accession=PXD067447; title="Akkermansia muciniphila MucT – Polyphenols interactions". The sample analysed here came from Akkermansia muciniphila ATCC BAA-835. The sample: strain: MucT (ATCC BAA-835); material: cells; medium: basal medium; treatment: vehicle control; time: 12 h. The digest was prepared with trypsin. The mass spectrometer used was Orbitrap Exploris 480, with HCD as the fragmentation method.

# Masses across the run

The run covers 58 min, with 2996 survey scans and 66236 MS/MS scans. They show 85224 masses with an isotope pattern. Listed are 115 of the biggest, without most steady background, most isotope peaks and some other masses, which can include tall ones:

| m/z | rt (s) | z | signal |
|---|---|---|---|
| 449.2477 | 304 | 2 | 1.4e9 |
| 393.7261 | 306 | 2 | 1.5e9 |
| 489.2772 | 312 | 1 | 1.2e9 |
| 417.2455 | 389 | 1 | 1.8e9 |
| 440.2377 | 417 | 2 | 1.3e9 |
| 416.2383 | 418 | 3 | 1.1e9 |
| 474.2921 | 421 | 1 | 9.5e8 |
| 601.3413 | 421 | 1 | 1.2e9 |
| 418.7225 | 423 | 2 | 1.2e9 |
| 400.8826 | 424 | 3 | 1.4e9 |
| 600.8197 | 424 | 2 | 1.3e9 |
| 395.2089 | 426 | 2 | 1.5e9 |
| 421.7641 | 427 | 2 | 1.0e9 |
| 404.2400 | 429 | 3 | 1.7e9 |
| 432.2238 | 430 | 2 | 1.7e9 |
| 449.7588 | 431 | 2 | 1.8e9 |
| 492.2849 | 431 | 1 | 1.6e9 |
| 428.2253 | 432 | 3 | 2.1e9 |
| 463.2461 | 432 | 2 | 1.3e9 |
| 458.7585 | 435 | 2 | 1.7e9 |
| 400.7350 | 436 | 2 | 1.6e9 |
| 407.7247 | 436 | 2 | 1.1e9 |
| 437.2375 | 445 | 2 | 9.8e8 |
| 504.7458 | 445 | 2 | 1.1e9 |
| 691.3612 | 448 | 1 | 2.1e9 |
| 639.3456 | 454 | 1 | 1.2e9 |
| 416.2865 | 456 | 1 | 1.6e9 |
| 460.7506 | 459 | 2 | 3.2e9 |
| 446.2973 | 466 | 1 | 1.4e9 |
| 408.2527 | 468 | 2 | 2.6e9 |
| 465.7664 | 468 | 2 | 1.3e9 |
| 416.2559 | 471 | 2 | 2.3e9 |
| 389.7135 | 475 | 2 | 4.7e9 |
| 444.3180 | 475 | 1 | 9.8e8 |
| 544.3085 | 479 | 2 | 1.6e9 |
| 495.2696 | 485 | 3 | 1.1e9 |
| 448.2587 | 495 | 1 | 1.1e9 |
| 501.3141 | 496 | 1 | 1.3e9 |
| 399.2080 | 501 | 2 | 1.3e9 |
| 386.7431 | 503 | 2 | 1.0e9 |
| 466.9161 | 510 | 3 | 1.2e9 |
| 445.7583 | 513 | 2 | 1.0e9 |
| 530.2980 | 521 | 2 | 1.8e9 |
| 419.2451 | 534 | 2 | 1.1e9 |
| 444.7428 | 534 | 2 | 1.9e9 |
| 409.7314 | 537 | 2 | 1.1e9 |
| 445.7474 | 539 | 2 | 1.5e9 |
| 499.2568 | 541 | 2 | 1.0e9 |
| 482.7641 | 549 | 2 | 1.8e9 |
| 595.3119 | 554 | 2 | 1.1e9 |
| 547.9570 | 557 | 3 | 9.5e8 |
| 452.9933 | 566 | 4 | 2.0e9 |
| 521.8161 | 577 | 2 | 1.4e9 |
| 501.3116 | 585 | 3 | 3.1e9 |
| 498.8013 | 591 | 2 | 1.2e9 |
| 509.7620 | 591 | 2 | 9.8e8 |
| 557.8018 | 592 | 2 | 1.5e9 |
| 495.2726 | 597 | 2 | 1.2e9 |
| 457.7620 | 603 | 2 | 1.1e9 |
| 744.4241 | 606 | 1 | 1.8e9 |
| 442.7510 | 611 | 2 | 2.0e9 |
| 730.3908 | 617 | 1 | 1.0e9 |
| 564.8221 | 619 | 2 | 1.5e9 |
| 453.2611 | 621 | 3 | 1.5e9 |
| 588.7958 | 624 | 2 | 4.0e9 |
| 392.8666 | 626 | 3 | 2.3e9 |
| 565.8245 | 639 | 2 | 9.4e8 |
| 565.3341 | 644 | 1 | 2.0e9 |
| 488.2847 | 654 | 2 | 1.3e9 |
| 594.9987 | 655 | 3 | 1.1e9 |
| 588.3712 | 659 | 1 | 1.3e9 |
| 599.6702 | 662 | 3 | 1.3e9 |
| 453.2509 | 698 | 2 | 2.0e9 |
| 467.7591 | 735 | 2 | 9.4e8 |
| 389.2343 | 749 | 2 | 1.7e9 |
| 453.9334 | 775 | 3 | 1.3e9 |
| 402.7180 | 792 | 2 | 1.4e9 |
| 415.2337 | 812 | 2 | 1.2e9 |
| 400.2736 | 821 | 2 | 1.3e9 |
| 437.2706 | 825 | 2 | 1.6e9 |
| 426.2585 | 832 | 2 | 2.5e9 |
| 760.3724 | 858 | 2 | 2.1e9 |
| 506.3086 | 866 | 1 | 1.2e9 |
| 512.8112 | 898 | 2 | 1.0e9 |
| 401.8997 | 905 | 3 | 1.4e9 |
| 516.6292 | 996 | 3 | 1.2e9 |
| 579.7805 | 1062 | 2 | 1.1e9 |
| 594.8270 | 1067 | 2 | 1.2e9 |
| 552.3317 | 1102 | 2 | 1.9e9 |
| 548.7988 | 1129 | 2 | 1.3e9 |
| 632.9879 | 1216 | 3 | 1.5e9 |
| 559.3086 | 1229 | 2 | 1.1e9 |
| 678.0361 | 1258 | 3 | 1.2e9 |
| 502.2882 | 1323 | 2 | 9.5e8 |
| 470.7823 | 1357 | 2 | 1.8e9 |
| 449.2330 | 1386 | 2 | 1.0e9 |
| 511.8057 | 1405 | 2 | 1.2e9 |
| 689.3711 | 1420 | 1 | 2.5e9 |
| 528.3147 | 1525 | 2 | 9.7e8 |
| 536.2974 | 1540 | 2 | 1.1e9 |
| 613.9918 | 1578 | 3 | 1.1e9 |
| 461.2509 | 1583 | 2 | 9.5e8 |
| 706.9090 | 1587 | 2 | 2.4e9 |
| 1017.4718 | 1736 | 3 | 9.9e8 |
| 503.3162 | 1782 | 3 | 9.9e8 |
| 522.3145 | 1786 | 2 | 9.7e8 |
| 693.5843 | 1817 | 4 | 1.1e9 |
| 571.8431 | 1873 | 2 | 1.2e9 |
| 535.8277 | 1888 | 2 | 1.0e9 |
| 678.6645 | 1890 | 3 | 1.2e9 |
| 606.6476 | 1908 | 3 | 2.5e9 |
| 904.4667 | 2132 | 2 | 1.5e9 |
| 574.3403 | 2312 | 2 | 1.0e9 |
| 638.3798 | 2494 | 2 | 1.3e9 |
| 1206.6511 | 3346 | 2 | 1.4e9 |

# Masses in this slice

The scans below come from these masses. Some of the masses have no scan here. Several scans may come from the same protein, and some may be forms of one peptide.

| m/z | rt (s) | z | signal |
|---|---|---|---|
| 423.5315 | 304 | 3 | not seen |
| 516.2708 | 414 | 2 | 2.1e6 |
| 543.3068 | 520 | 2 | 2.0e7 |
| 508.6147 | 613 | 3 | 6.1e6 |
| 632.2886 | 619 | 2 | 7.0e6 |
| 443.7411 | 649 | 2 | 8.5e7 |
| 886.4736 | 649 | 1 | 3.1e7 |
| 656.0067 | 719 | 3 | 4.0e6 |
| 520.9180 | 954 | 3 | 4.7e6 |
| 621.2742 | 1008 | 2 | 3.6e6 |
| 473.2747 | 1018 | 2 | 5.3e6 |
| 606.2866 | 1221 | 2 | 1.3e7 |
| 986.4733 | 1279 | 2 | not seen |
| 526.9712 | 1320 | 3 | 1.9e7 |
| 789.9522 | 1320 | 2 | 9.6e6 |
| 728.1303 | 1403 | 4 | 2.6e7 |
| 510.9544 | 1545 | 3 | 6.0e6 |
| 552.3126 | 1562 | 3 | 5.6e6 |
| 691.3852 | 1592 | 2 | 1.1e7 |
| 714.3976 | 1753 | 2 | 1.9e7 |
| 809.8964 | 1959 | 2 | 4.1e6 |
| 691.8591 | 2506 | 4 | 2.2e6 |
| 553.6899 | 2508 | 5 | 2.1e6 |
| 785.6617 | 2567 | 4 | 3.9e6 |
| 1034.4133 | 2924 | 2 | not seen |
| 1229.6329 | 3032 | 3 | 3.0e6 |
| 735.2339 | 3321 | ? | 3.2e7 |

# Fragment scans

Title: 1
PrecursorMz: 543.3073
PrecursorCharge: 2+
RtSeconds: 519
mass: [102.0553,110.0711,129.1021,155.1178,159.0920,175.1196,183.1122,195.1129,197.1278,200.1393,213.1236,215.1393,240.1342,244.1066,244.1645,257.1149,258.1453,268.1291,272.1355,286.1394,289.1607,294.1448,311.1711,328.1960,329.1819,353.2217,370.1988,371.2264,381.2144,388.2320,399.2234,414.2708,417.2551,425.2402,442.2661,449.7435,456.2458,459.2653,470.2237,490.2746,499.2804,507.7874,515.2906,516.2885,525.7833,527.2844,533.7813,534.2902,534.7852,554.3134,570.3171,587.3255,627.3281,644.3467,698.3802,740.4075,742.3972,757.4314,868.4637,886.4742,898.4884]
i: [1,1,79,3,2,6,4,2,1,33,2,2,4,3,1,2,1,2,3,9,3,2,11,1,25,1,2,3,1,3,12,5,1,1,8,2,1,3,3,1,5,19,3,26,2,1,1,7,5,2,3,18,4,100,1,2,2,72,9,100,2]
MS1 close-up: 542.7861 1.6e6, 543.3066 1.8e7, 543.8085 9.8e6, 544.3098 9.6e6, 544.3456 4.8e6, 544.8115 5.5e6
Interpretation: AKELGAGAVNR (99%)
Source protein: Uncharacterized protein (Amuc_2023, B2UP62)
Fragment assignments:
- 175.1196: y1 +R
- 289.1607: y2 +N
- 388.2320: y3 +V
- 459.2653: y4 +A
- 516.2885: y5 +G
- 587.3255: y6 +A
- 644.3467: y7 +G
- 757.4314: y8 +L
- 886.4742: y9 +E
- 507.7874: y10^2+ +K
- 200.1393: b2 +AK
- 329.1819: b3 +E
- 442.2661: b4 +L
- 499.2804: b5 +G
- 570.3171: b6 +A
- 698.3802: b8 +GA
- 399.2234: b9^2+ +V
- 456.2458: b10^2+ +N
- 272.1355: y2-17
- 627.3281: y7-17
- 740.4075: y8-17
- 868.4637: y9-18
- 183.1122: b2-17
- 311.1711: b3-18
- 425.2402: b4-17
- 414.2708: a4
- 534.7852: precursor-17^2+
- 240.1342: internal KE-18
- 258.1453: internal KE
- 371.2264: internal KEL
- 102.0553: imm(E)

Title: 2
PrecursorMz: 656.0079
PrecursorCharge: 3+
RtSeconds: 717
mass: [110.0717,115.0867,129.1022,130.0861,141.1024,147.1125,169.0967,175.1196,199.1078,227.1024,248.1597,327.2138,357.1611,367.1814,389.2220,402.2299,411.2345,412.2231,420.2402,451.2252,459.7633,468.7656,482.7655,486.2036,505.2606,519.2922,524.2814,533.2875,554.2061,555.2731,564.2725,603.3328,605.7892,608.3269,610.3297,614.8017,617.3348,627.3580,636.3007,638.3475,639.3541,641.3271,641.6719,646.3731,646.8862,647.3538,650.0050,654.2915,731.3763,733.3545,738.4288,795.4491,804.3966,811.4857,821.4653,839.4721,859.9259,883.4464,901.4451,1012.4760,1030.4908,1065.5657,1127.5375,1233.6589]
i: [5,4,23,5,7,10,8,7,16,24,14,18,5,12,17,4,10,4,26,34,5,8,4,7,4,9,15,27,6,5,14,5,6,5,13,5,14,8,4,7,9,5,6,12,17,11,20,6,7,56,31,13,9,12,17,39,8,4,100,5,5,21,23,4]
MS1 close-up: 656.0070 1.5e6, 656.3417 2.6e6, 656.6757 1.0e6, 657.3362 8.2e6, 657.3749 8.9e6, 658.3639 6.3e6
Interpretation: GLRPGEKTPEPAPMQETK (99%)
Source protein: Siroheme decarboxylase (Amuc_0542, B2UP10)
Fragment assignments:
- 147.1125: y1 +K
- 248.1597: y2 +T
- 505.2606: y4 +QE
- 636.3007: y5 +M
- 733.3545: y6 +P
- 367.1814: y6^2+
- 804.3966: y7 +A
- 901.4451: y8 +P
- 451.2252: y8^2+
- 1030.4908: y9 +E
- 1127.5375: y10 +P
- 564.2725: y10^2+
- 614.8017: y11^2+ +T
- 327.2138: b3 +GLR
- 610.3297: b6 +PGE
- 738.4288: b7 +K
- 839.4721: b8 +T
- 420.2402: b8^2+
- 468.7656: b9^2+ +P
- 1065.5657: b10 +E
- 533.2875: b10^2+
- 1233.6589: b12 +PA
- 617.3348: b12^2+
- 731.3763: b14^2+ +PM
- 859.9259: b16^2+ +QE
- 129.1022: y1-18
- 130.0861: y1-17
- 1012.4760: y9-18
- 555.2731: y10-18^2+
- 605.7892: y11-18^2+
- 821.4653: b8-18
- 411.2345: b8-18^2+
- 459.7633: b9-18^2+
- 524.2814: b10-18^2+
- 608.3269: b12-18^2+
- 650.0050: precursor-18^3+
- 141.1024: internal PA-28
- 169.0967: internal PA
- 199.1078: internal TP
- 227.1024: internal PE
- 357.1611: internal PMQ
- 486.2036: internal PMQE
- 654.2915: internal PAPMQE

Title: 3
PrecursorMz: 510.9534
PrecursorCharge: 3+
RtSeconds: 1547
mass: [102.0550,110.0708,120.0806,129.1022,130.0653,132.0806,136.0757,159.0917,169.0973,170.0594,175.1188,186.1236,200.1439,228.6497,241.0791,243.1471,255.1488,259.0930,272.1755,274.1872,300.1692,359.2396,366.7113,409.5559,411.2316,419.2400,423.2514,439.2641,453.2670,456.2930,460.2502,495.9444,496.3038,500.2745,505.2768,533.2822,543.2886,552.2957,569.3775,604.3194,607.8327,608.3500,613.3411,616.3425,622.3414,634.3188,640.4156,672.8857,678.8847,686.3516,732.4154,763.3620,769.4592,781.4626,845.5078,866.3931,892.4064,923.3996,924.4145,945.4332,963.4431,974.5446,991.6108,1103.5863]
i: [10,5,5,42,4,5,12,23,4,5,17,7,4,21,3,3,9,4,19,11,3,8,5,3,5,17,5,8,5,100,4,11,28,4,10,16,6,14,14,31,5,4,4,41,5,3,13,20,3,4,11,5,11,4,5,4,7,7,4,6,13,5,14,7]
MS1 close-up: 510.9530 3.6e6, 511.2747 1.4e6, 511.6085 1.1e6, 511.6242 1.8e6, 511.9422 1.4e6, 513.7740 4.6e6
Interpretation: WLKEELKANPFR (99%)
Source protein: Phosphate acyltransferase (plsX, B2UMF9)
Fragment assignments:
- 175.1188: y1 +R
- 419.2400: y3 +PF
- 533.2822: y4 +N
- 604.3194: y5 +A
- 732.4154: y6 +K
- 366.7113: y6^2+
- 423.2514: y7^2+ +L
- 974.5446: y8 +E
- 1103.5863: y9 +E
- 552.2957: y9^2+
- 616.3425: y10^2+ +K
- 411.2316: y10^3+
- 672.8857: y11^2+ +L
- 300.1692: b2 +WL
- 686.3516: b5 +KEE
- 543.2886: y9-18^2+
- 607.8327: y10-17^2+
- 272.1755: a2
- 505.2768: precursor-17^3+
- 500.2745: internal LKEE
- 102.0550: imm(E)
- 120.0806: imm(F)
- 159.0917: imm(W)

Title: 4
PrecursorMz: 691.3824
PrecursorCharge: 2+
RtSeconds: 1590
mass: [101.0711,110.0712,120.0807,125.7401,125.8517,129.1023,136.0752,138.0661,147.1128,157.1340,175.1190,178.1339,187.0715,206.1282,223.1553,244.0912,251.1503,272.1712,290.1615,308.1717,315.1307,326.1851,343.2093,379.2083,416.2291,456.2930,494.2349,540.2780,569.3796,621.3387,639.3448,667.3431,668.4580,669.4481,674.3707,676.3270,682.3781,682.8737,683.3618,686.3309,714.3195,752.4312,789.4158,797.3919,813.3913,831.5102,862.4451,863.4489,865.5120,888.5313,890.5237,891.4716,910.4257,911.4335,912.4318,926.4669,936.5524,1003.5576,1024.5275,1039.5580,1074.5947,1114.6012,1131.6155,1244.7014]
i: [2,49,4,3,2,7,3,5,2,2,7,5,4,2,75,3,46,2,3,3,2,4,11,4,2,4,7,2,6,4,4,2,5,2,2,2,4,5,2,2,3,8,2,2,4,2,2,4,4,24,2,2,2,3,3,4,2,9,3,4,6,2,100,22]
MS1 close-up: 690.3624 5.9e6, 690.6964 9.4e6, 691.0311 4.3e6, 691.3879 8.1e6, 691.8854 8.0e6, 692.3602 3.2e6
Interpretation: HIGADGYVLLPAR (99%)
Source protein: Siroheme decarboxylase (Amuc_0542, B2UP10)
Fragment assignments:
- 175.1190: y1 +R
- 343.2093: y3 +PA
- 456.2930: y4 +L
- 569.3796: y5 +L
- 831.5102: y7 +YV
- 888.5313: y8 +G
- 1003.5576: y9 +D
- 1074.5947: y10 +A
- 1131.6155: y11 +G
- 1244.7014: y12 +I
- 251.1503: b2 +HI
- 308.1717: b3 +G
- 379.2083: b4 +A
- 494.2349: b5 +D
- 714.3195: b7 +GY
- 813.3913: b8 +V
- 926.4669: b9 +L
- 1039.5580: b10 +L
- 326.1851: y3-17
- 290.1615: b3-18
- 223.1553: a2
- 686.3309: a7
- 682.3781: precursor-18^2+
- 682.8737: precursor-17^2+
- 187.0715: internal AD
- 244.0912: internal GAD
- 110.0712: imm(H)
- 136.0752: imm(Y)

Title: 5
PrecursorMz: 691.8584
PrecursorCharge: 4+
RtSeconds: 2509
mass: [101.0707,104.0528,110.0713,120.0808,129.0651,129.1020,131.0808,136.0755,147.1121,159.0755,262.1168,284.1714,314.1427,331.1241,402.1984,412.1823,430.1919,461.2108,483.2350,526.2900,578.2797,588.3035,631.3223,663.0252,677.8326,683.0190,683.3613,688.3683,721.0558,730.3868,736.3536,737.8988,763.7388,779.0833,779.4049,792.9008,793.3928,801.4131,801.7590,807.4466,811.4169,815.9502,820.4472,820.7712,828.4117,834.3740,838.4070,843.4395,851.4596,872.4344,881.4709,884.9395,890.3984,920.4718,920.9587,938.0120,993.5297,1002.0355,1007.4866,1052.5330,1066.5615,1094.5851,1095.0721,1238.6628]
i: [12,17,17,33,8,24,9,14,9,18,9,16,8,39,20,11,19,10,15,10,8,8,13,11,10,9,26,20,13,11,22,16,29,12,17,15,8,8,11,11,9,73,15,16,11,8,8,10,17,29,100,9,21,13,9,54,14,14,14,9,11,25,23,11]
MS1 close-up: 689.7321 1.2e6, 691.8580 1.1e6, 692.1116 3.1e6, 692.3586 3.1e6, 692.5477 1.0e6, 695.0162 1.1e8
Interpretation: TGGDVFGGAQIMGVVHGLEKDAVLEHK (99%)
Source protein: Siroheme decarboxylase (Amuc_0542, B2UP10)
Fragment assignments:
- 147.1121: y1 +K
- 284.1714: y2 +H
- 526.2900: y4 +LE
- 811.4169: y7 +DAV
- 1238.6628: y11
- 688.3683: y12^2+ +H
- 737.8988: y13^2+ +V
- 815.9502: y15^2+ +GV
- 881.4709: y16^2+ +M
- 938.0120: y17^2+ +I
- 1002.0355: y18^2+ +Q
- 1094.5851: y21^2+ +GGA
- 779.0833: y22^3+ +F
- 159.0755: b2 +TG
- 331.1241: b4 +GD
- 430.1919: b5 +V
- 890.3984: b10
- 129.1020: y1-18
- 807.4466: y15-17^2+
- 993.5297: y18-17^2+
- 412.1823: b5-18
- 131.0808: a2
- 402.1984: a5
- 129.0651: internal GA
- 262.1168: internal FGG
- 314.1427: internal GGAQ
- 101.0707: imm(Q)
- 104.0528: imm(M)
- 110.0713: imm(H)
- 120.0808: imm(F)

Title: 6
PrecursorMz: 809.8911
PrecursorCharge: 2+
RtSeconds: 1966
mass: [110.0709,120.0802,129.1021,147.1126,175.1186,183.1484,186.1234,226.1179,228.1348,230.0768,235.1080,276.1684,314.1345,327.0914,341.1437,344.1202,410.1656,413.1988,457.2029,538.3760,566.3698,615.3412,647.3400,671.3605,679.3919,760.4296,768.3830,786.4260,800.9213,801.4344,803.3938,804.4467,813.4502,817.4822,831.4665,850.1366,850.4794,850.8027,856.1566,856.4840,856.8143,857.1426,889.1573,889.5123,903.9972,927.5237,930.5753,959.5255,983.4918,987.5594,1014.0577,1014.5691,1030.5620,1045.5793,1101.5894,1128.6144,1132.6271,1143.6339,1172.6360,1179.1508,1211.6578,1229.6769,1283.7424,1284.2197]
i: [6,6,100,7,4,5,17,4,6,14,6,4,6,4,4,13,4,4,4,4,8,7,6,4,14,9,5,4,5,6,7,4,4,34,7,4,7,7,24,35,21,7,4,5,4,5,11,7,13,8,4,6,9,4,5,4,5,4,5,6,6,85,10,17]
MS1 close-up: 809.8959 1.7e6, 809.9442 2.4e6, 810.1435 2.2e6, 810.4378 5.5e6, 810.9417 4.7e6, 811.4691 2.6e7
Interpretation: not identified

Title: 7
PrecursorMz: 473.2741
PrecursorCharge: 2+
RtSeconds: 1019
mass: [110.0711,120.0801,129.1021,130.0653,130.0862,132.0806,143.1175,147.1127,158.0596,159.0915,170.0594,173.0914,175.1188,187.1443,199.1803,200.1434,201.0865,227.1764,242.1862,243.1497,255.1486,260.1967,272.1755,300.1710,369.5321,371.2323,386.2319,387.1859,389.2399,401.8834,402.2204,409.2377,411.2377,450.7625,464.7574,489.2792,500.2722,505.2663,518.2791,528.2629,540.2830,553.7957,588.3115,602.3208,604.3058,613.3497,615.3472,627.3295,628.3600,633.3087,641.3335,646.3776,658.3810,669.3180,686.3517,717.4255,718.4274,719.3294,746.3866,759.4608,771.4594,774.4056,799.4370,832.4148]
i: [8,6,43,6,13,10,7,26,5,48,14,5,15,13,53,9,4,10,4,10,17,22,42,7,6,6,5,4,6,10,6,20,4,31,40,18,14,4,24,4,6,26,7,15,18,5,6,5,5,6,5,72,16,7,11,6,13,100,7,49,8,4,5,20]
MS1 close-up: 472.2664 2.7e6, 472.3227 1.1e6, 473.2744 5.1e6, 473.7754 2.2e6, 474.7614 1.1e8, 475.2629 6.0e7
Against scan 3, the neutral mass is about 585.30 Da lighter. Shared peaks include that scan's b2 and b5. Moved by the same mass: scan 3's y6 to 147.1127 (y1 here), y8 to 389.2399 (y3 here), y9 to 518.2791 (y4 here).
Interpretation: WLKEELK (99%)
Source protein: Phosphate acyltransferase (plsX, B2UMF9)
Fragment assignments:
- 147.1127: y1 +K
- 260.1967: y2 +L
- 389.2399: y3 +E
- 518.2791: y4 +E
- 646.3776: y5 +K
- 759.4608: y6 +L
- 300.1710: b2 +WL
- 686.3517: b5 +KEE
- 799.4370: b6 +L
- 129.1021: y1-18
- 130.0862: y1-17
- 242.1862: y2-18
- 371.2323: y3-18
- 500.2722: y4-18
- 411.2377: b3-17
- 540.2830: b4-17
- 669.3180: b5-17
- 272.1755: a2
- 464.7574: precursor-17^2+
- 387.1859: internal KEE
- 159.0915: imm(W)
Probable co-eluting peptide: LIDDLNSR [z=2] - y1 175.1188, b2 227.1764, y4 489.2792, y5 604.3058, y6 719.3294, y7 832.4148

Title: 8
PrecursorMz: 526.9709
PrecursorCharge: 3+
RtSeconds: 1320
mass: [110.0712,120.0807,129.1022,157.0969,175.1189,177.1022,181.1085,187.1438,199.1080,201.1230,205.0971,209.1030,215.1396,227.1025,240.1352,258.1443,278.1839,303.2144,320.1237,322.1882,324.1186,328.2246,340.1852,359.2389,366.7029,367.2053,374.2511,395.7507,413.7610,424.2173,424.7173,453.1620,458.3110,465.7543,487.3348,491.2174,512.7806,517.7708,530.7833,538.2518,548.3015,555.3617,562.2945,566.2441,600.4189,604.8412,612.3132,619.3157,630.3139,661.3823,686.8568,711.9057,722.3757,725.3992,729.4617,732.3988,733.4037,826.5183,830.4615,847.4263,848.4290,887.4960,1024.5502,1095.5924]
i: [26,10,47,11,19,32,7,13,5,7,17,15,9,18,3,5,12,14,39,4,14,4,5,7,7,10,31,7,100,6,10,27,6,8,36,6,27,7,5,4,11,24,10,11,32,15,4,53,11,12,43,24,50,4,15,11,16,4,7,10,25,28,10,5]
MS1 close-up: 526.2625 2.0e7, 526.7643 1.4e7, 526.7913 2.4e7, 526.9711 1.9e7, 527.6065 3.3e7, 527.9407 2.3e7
Interpretation: GVTIIAHGSSTPVAIR (99%)
Source protein: Phosphate acyltransferase (plsX, B2UMF9)
Fragment assignments:
- 175.1189: y1 +R
- 359.2389: y3 +AI
- 458.3110: y4 +V
- 555.3617: y5 +P
- 278.1839: y5^2+
- 887.4960: y9
- 1095.5924: y11 +AH
- 548.3015: y11^2+
- 604.8412: y12^2+ +I
- 661.3823: y13^2+ +I
- 711.9057: y14^2+ +T
- 157.0969: b2 +GV
- 258.1443: b3 +T
- 1024.5502: b11
- 512.7806: b11^2+
- 240.1352: b3-18
- 129.1022: a2
- 322.1882: internal IAH
- 328.2246: internal TII
- 110.0712: imm(H)

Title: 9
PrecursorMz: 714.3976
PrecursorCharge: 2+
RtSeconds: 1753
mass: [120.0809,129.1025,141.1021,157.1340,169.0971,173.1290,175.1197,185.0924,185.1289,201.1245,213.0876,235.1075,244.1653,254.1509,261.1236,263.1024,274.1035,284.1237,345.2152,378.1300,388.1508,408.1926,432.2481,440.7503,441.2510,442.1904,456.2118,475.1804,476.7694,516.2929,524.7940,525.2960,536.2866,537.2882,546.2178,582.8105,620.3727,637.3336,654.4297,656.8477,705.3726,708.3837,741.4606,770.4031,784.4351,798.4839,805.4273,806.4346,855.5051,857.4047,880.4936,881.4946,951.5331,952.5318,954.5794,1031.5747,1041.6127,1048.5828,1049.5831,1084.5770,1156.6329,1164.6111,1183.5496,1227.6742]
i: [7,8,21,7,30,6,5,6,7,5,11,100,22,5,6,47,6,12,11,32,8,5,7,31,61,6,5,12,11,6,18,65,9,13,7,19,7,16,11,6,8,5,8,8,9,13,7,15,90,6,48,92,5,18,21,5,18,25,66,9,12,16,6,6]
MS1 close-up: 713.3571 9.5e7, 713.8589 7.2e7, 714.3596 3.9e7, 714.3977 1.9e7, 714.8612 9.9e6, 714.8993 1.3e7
Interpretation: LSADSVGGSPLLGVR (99%)
Source protein: Phosphate acyltransferase (plsX, B2UMF9)
Fragment assignments:
- 175.1197: y1 +R
- 654.4297: y6
- 741.4606: y7 +S
- 798.4839: y8 +G
- 855.5051: y9 +G
- 954.5794: y10 +V
- 1041.6127: y11 +S
- 1156.6329: y12 +D
- 1227.6742: y13 +A
- 201.1245: b2 +LS
- 254.1509: b3-18
- 456.2118: b5-18
- 173.1290: a2
- 244.1653: a3
Probable co-eluting peptide: DFDPAPYFKTPK [z=2] - b2 263.1024, y3 345.2152, b3 378.1300, b4 475.1804, b5 546.2178, y7 880.4936, y8 951.5331, y9 1048.5828

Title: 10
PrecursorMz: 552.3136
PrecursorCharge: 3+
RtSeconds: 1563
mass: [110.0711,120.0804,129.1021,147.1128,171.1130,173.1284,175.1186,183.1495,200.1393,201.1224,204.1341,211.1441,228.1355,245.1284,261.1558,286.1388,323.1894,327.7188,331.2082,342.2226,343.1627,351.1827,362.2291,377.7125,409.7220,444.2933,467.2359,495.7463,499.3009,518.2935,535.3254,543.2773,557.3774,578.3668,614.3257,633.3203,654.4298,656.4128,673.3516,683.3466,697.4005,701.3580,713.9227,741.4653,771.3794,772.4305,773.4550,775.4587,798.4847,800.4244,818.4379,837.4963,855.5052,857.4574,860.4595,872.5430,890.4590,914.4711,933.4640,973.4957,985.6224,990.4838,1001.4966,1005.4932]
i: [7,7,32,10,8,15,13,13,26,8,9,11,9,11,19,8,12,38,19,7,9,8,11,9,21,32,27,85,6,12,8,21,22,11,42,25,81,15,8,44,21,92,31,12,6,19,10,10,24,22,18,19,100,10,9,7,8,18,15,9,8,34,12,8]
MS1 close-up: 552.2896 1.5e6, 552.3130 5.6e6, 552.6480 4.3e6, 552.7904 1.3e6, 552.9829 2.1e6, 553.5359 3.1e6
Compared with scan 9, the neutral mass is about 227.14 Da heavier. Shared peaks include scan 9's y1, y6, y7, y8 and y9.
Interpretation: ARLSADSVGGSPLLGVR (99%)
Source protein: Phosphate acyltransferase (plsX, B2UMF9)
Fragment assignments:
- 175.1186: y1 +R
- 331.2082: y3 +GV
- 444.2933: y4 +L
- 557.3774: y5 +L
- 654.4298: y6 +P
- 327.7188: y6^2+
- 741.4653: y7 +S
- 798.4847: y8 +G
- 855.5052: y9 +G
- 499.3009: b5
- 614.3257: b6 +D
- 701.3580: b7 +S
- 351.1827: b7^2+
- 800.4244: b8 +V
- 914.4711: b10 +GG
- 1001.4966: b11 +S
- 362.2291: y7-18^2+
- 837.4963: y9-18
- 683.3466: b7-18
- 772.4305: a8
- 171.1130: internal LG
- 173.1284: internal LS-28
- 183.1495: internal PL-28
- 201.1224: internal LS
- 211.1441: internal PL

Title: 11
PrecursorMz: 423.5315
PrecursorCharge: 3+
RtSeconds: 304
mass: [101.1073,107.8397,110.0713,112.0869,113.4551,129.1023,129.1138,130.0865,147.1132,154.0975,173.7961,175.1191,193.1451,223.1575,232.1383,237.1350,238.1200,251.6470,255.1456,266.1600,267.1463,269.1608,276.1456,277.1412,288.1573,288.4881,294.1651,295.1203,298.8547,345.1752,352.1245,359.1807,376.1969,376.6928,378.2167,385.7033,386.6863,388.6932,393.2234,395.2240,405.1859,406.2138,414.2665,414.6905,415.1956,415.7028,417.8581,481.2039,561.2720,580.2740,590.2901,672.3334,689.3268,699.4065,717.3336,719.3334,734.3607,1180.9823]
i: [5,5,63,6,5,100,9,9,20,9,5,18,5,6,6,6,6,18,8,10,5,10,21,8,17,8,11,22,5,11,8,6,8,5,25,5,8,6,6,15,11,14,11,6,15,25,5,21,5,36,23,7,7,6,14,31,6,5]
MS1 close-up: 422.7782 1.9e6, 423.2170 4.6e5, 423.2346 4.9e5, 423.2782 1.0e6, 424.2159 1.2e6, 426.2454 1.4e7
Interpretation: no confident match

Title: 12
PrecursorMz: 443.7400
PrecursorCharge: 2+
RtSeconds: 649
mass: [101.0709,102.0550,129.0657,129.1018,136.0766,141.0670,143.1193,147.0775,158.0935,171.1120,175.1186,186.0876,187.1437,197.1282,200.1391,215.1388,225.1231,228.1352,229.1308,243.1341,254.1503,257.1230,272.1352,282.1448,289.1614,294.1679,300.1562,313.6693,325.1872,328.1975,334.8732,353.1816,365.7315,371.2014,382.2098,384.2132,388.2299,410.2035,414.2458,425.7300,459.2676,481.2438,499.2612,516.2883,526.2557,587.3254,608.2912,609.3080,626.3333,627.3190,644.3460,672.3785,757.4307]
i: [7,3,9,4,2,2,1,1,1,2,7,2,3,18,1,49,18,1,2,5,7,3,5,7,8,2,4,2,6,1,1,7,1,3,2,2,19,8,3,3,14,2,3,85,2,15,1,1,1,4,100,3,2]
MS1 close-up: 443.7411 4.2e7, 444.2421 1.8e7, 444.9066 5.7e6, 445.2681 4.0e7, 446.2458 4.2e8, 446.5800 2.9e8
Relative to scan 1, this peptide measures about 199.13 Da lighter. Recurring here: that scan's y1, y2, y3, y4, y5, y6, y7 and y8. Moved by the same mass: scan 1's b4 to 243.1341 (b2 here).
Interpretation: ELGAGAVNR (99%)
Source protein: Uncharacterized protein (Amuc_2023, B2UP62)
Fragment assignments:
- 175.1186: y1 +R
- 289.1614: y2 +N
- 388.2299: y3 +V
- 459.2676: y4 +A
- 516.2883: y5 +G
- 587.3254: y6 +A
- 294.1679: y6^2+
- 644.3460: y7 +G
- 757.4307: y8 +L
- 243.1341: b2 +EL
- 300.1562: b3 +G
- 158.0935: y1-17
- 272.1352: y2-17
- 371.2014: y3-17
- 499.2612: y5-17
- 627.3190: y7-17
- 225.1231: b2-18
- 282.1448: b3-18
- 353.1816: b4-18
- 410.2035: b5-18
- 481.2438: b6-18
- 102.0550: a1
- 215.1388: a2
- 101.0709: internal GA-28
- 129.0657: internal GA
- 143.1193: internal LG-28
- 171.1120: internal LG
- 186.0876: internal GAG
- 228.1352: internal GAV
- 257.1230: internal GAGA

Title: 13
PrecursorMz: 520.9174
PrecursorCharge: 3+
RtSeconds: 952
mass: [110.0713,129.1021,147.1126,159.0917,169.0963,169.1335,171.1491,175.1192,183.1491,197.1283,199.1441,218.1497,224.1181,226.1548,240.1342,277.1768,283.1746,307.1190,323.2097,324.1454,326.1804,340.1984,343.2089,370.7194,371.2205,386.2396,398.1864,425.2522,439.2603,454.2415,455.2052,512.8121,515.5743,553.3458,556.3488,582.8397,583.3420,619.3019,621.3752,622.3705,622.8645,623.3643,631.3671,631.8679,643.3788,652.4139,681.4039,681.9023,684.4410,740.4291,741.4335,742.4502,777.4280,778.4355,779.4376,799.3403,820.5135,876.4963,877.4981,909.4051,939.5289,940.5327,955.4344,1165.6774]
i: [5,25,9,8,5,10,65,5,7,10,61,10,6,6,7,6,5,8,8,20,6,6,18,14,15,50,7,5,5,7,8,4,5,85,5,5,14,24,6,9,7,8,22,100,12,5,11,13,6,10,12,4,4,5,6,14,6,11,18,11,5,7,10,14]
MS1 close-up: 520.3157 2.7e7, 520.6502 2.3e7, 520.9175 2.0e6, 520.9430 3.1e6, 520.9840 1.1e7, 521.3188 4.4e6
Interpretation: unassigned
Some peaks fit a peptide that may have been co-isolated: VVVPPKGAAPSAVPAAK [z=3] - y1 147.1126, b2 199.1441, y2 218.1497, y4 386.2396, y6 556.3488, y7 643.3788, y8 740.4291, y11 939.5289

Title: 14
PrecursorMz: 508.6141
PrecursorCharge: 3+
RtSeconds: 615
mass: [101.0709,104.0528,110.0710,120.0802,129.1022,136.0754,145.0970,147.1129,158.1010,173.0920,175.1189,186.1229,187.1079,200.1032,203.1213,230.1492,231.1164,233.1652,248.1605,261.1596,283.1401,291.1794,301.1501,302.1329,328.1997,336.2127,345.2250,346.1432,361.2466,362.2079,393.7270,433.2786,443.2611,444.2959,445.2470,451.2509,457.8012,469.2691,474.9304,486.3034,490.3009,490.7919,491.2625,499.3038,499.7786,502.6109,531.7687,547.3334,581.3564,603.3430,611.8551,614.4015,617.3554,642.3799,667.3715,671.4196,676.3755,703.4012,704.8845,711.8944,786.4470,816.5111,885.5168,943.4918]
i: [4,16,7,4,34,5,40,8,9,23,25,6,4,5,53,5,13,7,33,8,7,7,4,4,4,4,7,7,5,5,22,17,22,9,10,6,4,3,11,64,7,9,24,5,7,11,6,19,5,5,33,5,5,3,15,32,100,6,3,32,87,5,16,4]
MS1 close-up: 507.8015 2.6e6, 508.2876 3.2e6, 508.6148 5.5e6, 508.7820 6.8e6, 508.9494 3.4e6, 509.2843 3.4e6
Interpretation: TAEELDRKHVIGR (99%)
Source protein: Siroheme decarboxylase (Amuc_0542, B2UP10)
Fragment assignments:
- 175.1189: y1 +R
- 345.2250: y3 +IG
- 444.2959: y4 +V
- 581.3564: y5 +H
- 291.1794: y5^2+
- 433.2786: y7^2+ +RK
- 490.7919: y8^2+ +D
- 547.3334: y9^2+ +L
- 611.8551: y10^2+ +E
- 676.3755: y11^2+ +E
- 451.2509: y11^3+
- 711.8944: y12^2+ +A
- 474.9304: y12^3+
- 173.0920: b2 +TA
- 302.1329: b3 +E
- 943.4918: b8
- 328.1997: y3-17
- 603.3430: y10-17^2+
- 667.3715: y11-18^2+
- 531.7687: b9-18^2+
- 145.0970: a2
- 502.6109: precursor-18^3+
- 110.0710: imm(H)

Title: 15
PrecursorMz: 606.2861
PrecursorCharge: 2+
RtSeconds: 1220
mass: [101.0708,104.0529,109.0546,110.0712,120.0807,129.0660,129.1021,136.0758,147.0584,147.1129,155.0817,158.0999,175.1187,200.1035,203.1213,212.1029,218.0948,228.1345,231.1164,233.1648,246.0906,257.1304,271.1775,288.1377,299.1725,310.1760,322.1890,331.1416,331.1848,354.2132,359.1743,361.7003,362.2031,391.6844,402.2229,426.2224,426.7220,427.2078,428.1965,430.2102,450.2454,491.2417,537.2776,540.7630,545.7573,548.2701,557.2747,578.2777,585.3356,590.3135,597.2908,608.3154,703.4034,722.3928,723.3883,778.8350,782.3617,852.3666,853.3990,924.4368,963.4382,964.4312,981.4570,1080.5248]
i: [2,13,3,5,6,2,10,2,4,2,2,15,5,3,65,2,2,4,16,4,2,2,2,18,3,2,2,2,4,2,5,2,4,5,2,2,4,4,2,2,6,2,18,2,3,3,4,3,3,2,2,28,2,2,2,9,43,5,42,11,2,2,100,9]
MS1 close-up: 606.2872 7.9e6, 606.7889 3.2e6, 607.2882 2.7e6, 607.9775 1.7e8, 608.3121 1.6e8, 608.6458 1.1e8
Interpretation: MVGAAC(pam)ASGAFR (90%)
Source protein: Phosphate acyltransferase (plsX, B2UMF9)
Fragment assignments:
- 175.1187: y1 +R
- 322.1890: y2 +F
- 450.2454: y4 +GA
- 537.2776: y5 +S
- 608.3154: y6 +A
- 782.3617: y7 +C(pam)
- 391.6844: y7^2+
- 853.3990: y8 +A
- 427.2078: y8^2+
- 924.4368: y9 +A
- 981.4570: y10 +G
- 1080.5248: y11 +V
- 540.7630: y11^2+
- 231.1164: b2 +MV
- 288.1377: b3 +G
- 359.1743: b4 +A
- 430.2102: b5 +A
- 963.4382: y10-18
- 964.4312: y10-17
- 203.1213: a2
- 101.0708: internal GA-28
- 129.0660: internal GA
- 200.1035: internal GAA
- 218.0948: internal AC(pam)-28
- 228.1345: internal VGA
- 246.0906: internal AC(pam)
- 299.1725: internal VGAA
- 104.0529: imm(M)
- 120.0807: imm(F)

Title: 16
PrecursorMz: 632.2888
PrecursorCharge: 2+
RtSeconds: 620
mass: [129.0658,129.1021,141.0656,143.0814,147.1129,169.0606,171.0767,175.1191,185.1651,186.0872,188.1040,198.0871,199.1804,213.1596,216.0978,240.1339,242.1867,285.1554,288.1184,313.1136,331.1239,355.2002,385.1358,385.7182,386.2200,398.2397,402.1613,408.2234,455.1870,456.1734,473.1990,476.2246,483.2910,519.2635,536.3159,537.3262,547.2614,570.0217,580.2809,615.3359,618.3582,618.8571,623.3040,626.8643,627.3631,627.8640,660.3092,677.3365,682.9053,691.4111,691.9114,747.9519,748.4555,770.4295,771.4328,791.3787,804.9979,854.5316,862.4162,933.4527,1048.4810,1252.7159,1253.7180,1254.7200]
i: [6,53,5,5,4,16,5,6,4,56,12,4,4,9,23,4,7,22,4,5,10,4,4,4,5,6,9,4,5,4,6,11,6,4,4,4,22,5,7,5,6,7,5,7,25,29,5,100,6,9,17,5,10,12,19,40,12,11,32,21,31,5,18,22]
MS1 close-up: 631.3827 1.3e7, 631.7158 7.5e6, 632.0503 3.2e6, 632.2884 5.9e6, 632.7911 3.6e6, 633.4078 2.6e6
Interpretation: NTDAANPGANYR (99%)
Source protein: Siroheme decarboxylase (Amuc_0542, B2UP10)
Fragment assignments:
- 175.1191: y1 +R
- 580.2809: y5
- 677.3365: y6 +P
- 791.3787: y7 +N
- 862.4162: y8 +A
- 933.4527: y9 +A
- 1048.4810: y10 +D
- 216.0978: b2 +NT
- 331.1239: b3 +D
- 402.1613: b4 +A
- 473.1990: b5 +A
- 660.3092: y6-17
- 198.0871: b2-18
- 313.1136: b3-18
- 385.1358: b4-17
- 455.1870: b5-18
- 456.1734: b5-17
- 188.1040: a2
- 288.1184: internal TDA
Probable co-eluting peptide: GQVIIKPGTVKPHKNFK [z=3] - y1 147.1129, b2 186.0872, b3 285.1554, b4 398.2397, y3 408.2234, y4 536.3159, y6 770.4295, y11 1252.7159

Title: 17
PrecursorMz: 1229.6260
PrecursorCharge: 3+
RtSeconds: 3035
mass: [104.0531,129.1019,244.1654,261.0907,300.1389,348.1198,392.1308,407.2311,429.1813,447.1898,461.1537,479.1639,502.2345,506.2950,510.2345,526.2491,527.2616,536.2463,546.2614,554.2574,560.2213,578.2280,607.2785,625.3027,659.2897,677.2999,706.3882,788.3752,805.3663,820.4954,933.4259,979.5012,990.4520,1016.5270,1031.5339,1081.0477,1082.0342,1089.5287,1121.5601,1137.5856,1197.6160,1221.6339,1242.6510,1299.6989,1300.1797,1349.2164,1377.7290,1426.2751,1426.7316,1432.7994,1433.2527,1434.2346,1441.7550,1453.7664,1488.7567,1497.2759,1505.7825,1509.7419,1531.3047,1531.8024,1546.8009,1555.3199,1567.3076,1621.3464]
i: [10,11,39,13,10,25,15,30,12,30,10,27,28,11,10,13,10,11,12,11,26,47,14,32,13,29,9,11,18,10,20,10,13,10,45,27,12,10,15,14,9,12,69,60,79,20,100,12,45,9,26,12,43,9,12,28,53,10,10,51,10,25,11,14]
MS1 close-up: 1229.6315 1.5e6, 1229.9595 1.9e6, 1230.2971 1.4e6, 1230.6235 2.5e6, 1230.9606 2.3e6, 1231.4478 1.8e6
Interpretation: VSMEMVQQGVNPLIEEEMARLGTIPEVAEVYPK (99%)
Source protein: Phosphate acyltransferase (plsX, B2UMF9)
Fragment assignments:
- 244.1654: y2 +PK
- 407.2311: y3 +Y
- 506.2950: y4 +V
- 706.3882: y6 +AE
- 1031.5339: y9 +PEV
- 1016.5270: y18^2+
- 1081.0477: y19^2+ +E
- 1137.5856: y20^2+ +I
- 1242.6510: y22^2+ +PL
- 1299.6989: y23^2+ +N
- 1349.2164: y24^2+ +V
- 1377.7290: y25^2+ +G
- 1441.7550: y26^2+ +Q
- 1505.7825: y27^2+ +Q
- 1555.3199: y28^2+ +V
- 447.1898: b4
- 578.2280: b5 +M
- 677.2999: b6 +V
- 805.3663: b7 +Q
- 933.4259: b8 +Q
- 990.4520: b9 +G
- 129.1019: y1-18
- 1433.2527: y26-17^2+
- 1497.2759: y27-17^2+
- 1546.8009: y28-17^2+
- 300.1389: b3-18
- 429.1813: b4-18
- 560.2213: b5-18
- 659.2897: b6-18
- 1509.7419: b14-17
- 261.0907: internal ME
- 392.1308: internal MEM
- 479.1639: internal SMEM
- 526.2491: internal PEVAE
- 104.0531: imm(M)

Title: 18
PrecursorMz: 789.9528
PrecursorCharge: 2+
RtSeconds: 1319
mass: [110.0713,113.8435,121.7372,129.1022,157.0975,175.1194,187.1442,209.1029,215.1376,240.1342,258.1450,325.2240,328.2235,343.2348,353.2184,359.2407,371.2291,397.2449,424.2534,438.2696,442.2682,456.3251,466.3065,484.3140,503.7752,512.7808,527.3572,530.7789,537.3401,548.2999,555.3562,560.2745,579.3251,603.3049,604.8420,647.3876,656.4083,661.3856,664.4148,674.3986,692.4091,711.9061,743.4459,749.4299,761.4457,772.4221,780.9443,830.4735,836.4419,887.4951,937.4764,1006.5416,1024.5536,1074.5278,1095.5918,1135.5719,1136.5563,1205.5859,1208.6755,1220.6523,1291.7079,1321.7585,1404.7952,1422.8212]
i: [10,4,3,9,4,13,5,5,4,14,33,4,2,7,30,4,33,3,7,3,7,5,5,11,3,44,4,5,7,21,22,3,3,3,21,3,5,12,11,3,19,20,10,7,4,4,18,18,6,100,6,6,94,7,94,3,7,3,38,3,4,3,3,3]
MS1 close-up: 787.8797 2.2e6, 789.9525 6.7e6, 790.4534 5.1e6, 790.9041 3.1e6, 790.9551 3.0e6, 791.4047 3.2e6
Same neutral mass as scan 8, at another charge and at about the same time. Shared peaks include scan 8's y1, y3, y9, y11, y11^2+, y12^2+, y13^2+ and y14^2+.
Interpretation: GVTIIAHGSSTPVAIR (99%)
Source protein: Phosphate acyltransferase (plsX, B2UMF9)
Fragment assignments:
- 175.1194: y1 +R
- 359.2407: y3 +AI
- 656.4083: y6 +TPV
- 743.4459: y7 +S
- 830.4735: y8 +S
- 887.4951: y9 +G
- 1095.5918: y11 +AH
- 548.2999: y11^2+
- 1208.6755: y12 +I
- 604.8420: y12^2+
- 1321.7585: y13 +I
- 661.3856: y13^2+
- 1422.8212: y14 +T
- 711.9061: y14^2+
- 761.4457: y15^2+ +V
- 157.0975: b2 +GV
- 258.1450: b3 +T
- 371.2291: b4 +I
- 484.3140: b5 +I
- 555.3562: b6 +A
- 692.4091: b7 +H
- 749.4299: b8 +G
- 1024.5536: b11 +SST
- 512.7808: b11^2+
- 1220.6523: b13 +PV
- 1291.7079: b14 +A
- 1404.7952: b15 +I
- 240.1342: b3-18
- 353.2184: b4-18
- 466.3065: b5-18
- 537.3401: b6-18
- 674.3986: b7-18
- 1006.5416: b11-18
- 503.7752: b11-18^2+
- 129.1022: a2
- 343.2348: a4
- 527.3572: a6
- 664.4148: a7
- 780.9443: precursor-18^2+
- 187.1442: internal TI-28
- 209.1029: internal AH
- 215.1376: internal TI
- 328.2235: internal TII
- 110.0713: imm(H)

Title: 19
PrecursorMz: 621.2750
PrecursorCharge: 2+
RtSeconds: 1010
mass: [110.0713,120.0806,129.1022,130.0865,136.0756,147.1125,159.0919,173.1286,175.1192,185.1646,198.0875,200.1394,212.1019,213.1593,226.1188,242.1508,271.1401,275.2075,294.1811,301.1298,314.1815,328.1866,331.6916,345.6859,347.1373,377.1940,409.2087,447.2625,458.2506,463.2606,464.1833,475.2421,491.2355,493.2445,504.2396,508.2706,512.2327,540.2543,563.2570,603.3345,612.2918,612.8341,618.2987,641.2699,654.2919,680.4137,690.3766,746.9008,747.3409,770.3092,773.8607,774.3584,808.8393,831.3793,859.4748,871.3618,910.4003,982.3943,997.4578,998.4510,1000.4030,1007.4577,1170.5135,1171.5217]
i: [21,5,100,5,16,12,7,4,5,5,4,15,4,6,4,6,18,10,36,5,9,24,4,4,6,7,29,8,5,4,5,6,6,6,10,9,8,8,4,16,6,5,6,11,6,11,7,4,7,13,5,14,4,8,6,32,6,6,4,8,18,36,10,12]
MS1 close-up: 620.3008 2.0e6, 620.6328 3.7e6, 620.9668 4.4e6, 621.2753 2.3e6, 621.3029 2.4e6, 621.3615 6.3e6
Interpretation: AGLETEEYC(pam)R (75%)
Source protein: Siroheme decarboxylase (Amuc_0542, B2UP10), if the peptide is right
Fragment assignments:
- 175.1192: y1 +R
- 512.2327: y3 +YC(pam)
- 641.2699: y4 +E
- 770.3092: y5 +E
- 871.3618: y6 +T
- 1000.4030: y7 +E
- 1170.5135: y9 +GL
- 242.1508: b3 +AGL
- 982.3943: y7-18
- 136.0756: imm(Y)
- 1171.5217: y9 iso1

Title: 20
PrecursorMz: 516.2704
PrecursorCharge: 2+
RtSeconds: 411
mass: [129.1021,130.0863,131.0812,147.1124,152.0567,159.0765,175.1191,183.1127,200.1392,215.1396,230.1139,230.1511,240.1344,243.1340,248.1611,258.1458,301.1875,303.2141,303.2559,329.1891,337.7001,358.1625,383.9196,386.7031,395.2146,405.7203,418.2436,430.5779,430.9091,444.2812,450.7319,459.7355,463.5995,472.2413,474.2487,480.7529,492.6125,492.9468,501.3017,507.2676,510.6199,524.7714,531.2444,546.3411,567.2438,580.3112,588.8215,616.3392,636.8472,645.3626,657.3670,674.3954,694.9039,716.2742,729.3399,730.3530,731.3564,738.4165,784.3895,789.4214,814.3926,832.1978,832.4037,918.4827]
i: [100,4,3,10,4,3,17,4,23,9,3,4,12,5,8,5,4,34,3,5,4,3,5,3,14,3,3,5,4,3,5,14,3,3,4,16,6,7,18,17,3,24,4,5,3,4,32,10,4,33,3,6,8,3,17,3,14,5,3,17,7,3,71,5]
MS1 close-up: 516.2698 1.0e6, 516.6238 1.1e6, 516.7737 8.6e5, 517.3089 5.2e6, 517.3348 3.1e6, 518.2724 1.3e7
Interpretation: AKTDDGPVTK (99%)
Source protein: Siroheme decarboxylase (Amuc_0542, B2UP10)
Fragment assignments:
- 147.1124: y1 +K
- 248.1611: y2 +T
- 444.2812: y4 +PV
- 501.3017: y5 +G
- 731.3564: y7 +DD
- 832.4037: y8 +T
- 480.7529: y9^2+ +K
- 200.1392: b2 +AK
- 301.1875: b3 +T
- 531.2444: b5 +DD
- 784.3895: b8 +GPV
- 129.1021: y1-18
- 130.0863: y1-17
- 230.1511: y2-18
- 814.3926: y8-18
- 472.2413: y9-17^2+
- 183.1127: b2-17
- 507.2676: precursor-18^2+

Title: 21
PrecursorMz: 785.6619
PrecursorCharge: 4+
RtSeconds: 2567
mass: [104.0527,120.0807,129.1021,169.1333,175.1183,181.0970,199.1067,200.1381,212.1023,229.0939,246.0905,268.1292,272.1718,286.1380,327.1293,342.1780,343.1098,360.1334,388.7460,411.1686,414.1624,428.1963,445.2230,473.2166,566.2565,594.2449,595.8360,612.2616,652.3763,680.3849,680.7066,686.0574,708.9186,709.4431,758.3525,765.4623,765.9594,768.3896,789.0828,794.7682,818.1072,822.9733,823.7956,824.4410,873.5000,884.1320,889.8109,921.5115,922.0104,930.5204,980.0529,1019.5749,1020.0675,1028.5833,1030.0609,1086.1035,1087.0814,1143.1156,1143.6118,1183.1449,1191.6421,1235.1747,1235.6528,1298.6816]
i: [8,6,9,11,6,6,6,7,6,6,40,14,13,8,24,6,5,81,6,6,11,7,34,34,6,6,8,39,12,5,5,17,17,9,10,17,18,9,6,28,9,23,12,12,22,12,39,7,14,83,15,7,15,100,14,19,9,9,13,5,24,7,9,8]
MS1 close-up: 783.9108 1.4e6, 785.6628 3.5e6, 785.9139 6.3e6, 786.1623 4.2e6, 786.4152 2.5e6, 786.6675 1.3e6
Interpretation: MNNIPTSPNDPVNTDILLVAEDRIKGFR (99%)
Source protein: Siroheme decarboxylase (Amuc_0542, B2UP10)
Fragment assignments:
- 175.1183: y1 +R
- 388.7460: y6^2+
- 595.8360: y10^2+
- 652.3763: y11^2+ +L
- 708.9186: y12^2+ +L
- 765.4623: y13^2+ +I
- 822.9733: y14^2+ +D
- 873.5000: y15^2+ +T
- 930.5204: y16^2+ +N
- 980.0529: y17^2+ +V
- 1028.5833: y18^2+ +P
- 686.0574: y18^3+
- 1086.1035: y19^2+ +D
- 1143.1156: y20^2+ +N
- 1191.6421: y21^2+ +P
- 794.7682: y21^3+
- 889.8109: y24^3+ +PTS
- 246.0905: b2 +MN
- 360.1334: b3 +N
- 473.2166: b4 +I
- 758.3525: b7 +PTS
- 921.5115: y16-18^2+
- 922.0104: y16-17^2+
- 1019.5749: y18-18^2+
- 1020.0675: y18-17^2+
- 343.1098: b3-17
- 445.2230: a4
- 181.0970: internal PT-18
- 199.1067: internal PT
- 212.1023: internal PN
- 229.0939: internal NN
- 268.1292: internal PTS-18
- 286.1380: internal PTS
- 327.1293: internal PND
- 342.1780: internal NNI
- 414.1624: internal SPND
- 612.2616: internal PTSPND
- 104.0527: imm(M)
- 120.0807: imm(F)
- 765.9594: y13^2+ iso1
- 1143.6118: y20^2+ iso1

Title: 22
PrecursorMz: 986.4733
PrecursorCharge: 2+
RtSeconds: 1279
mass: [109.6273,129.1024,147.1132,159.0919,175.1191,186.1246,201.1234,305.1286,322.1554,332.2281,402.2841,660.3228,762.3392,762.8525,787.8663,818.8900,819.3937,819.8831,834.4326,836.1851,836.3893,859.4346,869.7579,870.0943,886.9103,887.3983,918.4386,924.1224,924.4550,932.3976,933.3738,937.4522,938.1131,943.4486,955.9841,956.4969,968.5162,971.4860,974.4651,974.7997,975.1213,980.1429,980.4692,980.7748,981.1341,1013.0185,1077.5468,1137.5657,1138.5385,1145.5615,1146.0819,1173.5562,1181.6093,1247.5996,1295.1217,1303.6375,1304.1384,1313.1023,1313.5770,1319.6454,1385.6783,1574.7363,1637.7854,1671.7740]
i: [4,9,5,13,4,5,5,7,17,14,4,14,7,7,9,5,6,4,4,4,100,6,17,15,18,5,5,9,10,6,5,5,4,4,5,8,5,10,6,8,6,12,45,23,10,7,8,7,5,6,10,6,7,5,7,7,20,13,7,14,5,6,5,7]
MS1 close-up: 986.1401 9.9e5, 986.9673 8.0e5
Interpretation: no peptide assigned

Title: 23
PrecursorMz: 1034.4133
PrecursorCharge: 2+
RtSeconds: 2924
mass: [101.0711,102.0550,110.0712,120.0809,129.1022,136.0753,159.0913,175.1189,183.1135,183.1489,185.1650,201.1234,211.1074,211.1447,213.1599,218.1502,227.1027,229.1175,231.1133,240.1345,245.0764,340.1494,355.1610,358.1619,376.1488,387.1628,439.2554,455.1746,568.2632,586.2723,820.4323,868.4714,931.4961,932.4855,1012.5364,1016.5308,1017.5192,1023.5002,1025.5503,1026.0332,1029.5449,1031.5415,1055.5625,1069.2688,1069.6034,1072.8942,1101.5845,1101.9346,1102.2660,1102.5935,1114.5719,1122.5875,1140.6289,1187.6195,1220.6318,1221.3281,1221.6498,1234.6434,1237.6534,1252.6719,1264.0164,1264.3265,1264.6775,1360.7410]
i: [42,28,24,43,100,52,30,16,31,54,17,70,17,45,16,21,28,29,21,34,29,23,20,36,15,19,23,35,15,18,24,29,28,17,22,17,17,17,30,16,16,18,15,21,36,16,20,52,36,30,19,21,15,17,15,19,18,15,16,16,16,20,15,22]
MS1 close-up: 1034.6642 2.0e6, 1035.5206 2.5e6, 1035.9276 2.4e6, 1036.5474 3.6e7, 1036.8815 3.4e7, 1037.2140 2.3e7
Interpretation: none found

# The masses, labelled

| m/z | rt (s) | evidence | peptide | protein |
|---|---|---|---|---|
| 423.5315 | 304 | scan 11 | unknown | - |
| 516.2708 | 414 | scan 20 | AKTDDGPVTK | Siroheme decarboxylase (B2UP10) |
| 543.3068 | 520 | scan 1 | AKELGAGAVNR | Uncharacterized protein (B2UP62) |
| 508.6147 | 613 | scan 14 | TAEELDRKHVIGR | Siroheme decarboxylase (B2UP10) |
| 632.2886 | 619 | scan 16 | NTDAANPGANYR | Siroheme decarboxylase (B2UP10) |
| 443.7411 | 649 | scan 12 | ELGAGAVNR | Uncharacterized protein (B2UP62) |
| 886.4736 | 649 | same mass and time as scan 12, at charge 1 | ELGAGAVNR | Uncharacterized protein (B2UP62) |
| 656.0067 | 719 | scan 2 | GLRPGEKTPEPAPMQETK | Siroheme decarboxylase (B2UP10) |
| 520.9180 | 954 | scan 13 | unknown | - |
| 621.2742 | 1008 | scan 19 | AGLETEEYC(pam)R (uncertain) | Siroheme decarboxylase (B2UP10), if the peptide is right |
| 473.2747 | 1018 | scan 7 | WLKEELK | plsX |
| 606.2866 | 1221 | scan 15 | MVGAAC(pam)ASGAFR | plsX |
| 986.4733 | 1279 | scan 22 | unknown | - |
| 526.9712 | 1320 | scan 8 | GVTIIAHGSSTPVAIR | plsX |
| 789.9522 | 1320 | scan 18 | GVTIIAHGSSTPVAIR | plsX |
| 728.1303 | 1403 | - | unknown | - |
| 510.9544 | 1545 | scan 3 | WLKEELKANPFR | plsX |
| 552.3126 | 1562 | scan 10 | ARLSADSVGGSPLLGVR | plsX |
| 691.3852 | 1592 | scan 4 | HIGADGYVLLPAR | Siroheme decarboxylase (B2UP10) |
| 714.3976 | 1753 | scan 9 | LSADSVGGSPLLGVR | plsX |
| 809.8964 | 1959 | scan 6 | unknown | - |
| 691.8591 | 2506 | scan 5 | TGGDVFGGAQIMGVVHGLEKDAVLEHK | Siroheme decarboxylase (B2UP10) |
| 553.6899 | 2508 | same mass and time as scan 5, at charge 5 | TGGDVFGGAQIMGVVHGLEKDAVLEHK | Siroheme decarboxylase (B2UP10) |
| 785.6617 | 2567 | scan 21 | MNNIPTSPNDPVNTDILLVAEDRIKGFR | Siroheme decarboxylase (B2UP10) |
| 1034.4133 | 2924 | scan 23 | unknown | - |
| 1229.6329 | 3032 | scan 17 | VSMEMVQQGVNPLIEEEMARLGTIPEVAEVYPK | plsX |
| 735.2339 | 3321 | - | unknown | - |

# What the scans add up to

- Scans 1 and 12: 2 peptides of Uncharacterized protein (Amuc_2023, B2UP62). These scans cover residues 110-120 of its 173 residues.
- Scans 2, 4, 5, 14, 16, 20 and 21: 7 peptides of Siroheme decarboxylase (Amuc_0542, B2UP10). These scans cover residues 1-28, 107-118, 142-154, 168-185, 231-243, 253-262 and 296-322 of its 373 residues. Scan 19 may belong here too.
- Scans 3, 7, 8, 9, 10, 15, 17 and 18: 7 peptides of Phosphate acyltransferase (plsX, B2UMF9). These scans cover residues 253-276, 280-312 and 317-349 of its 349 residues.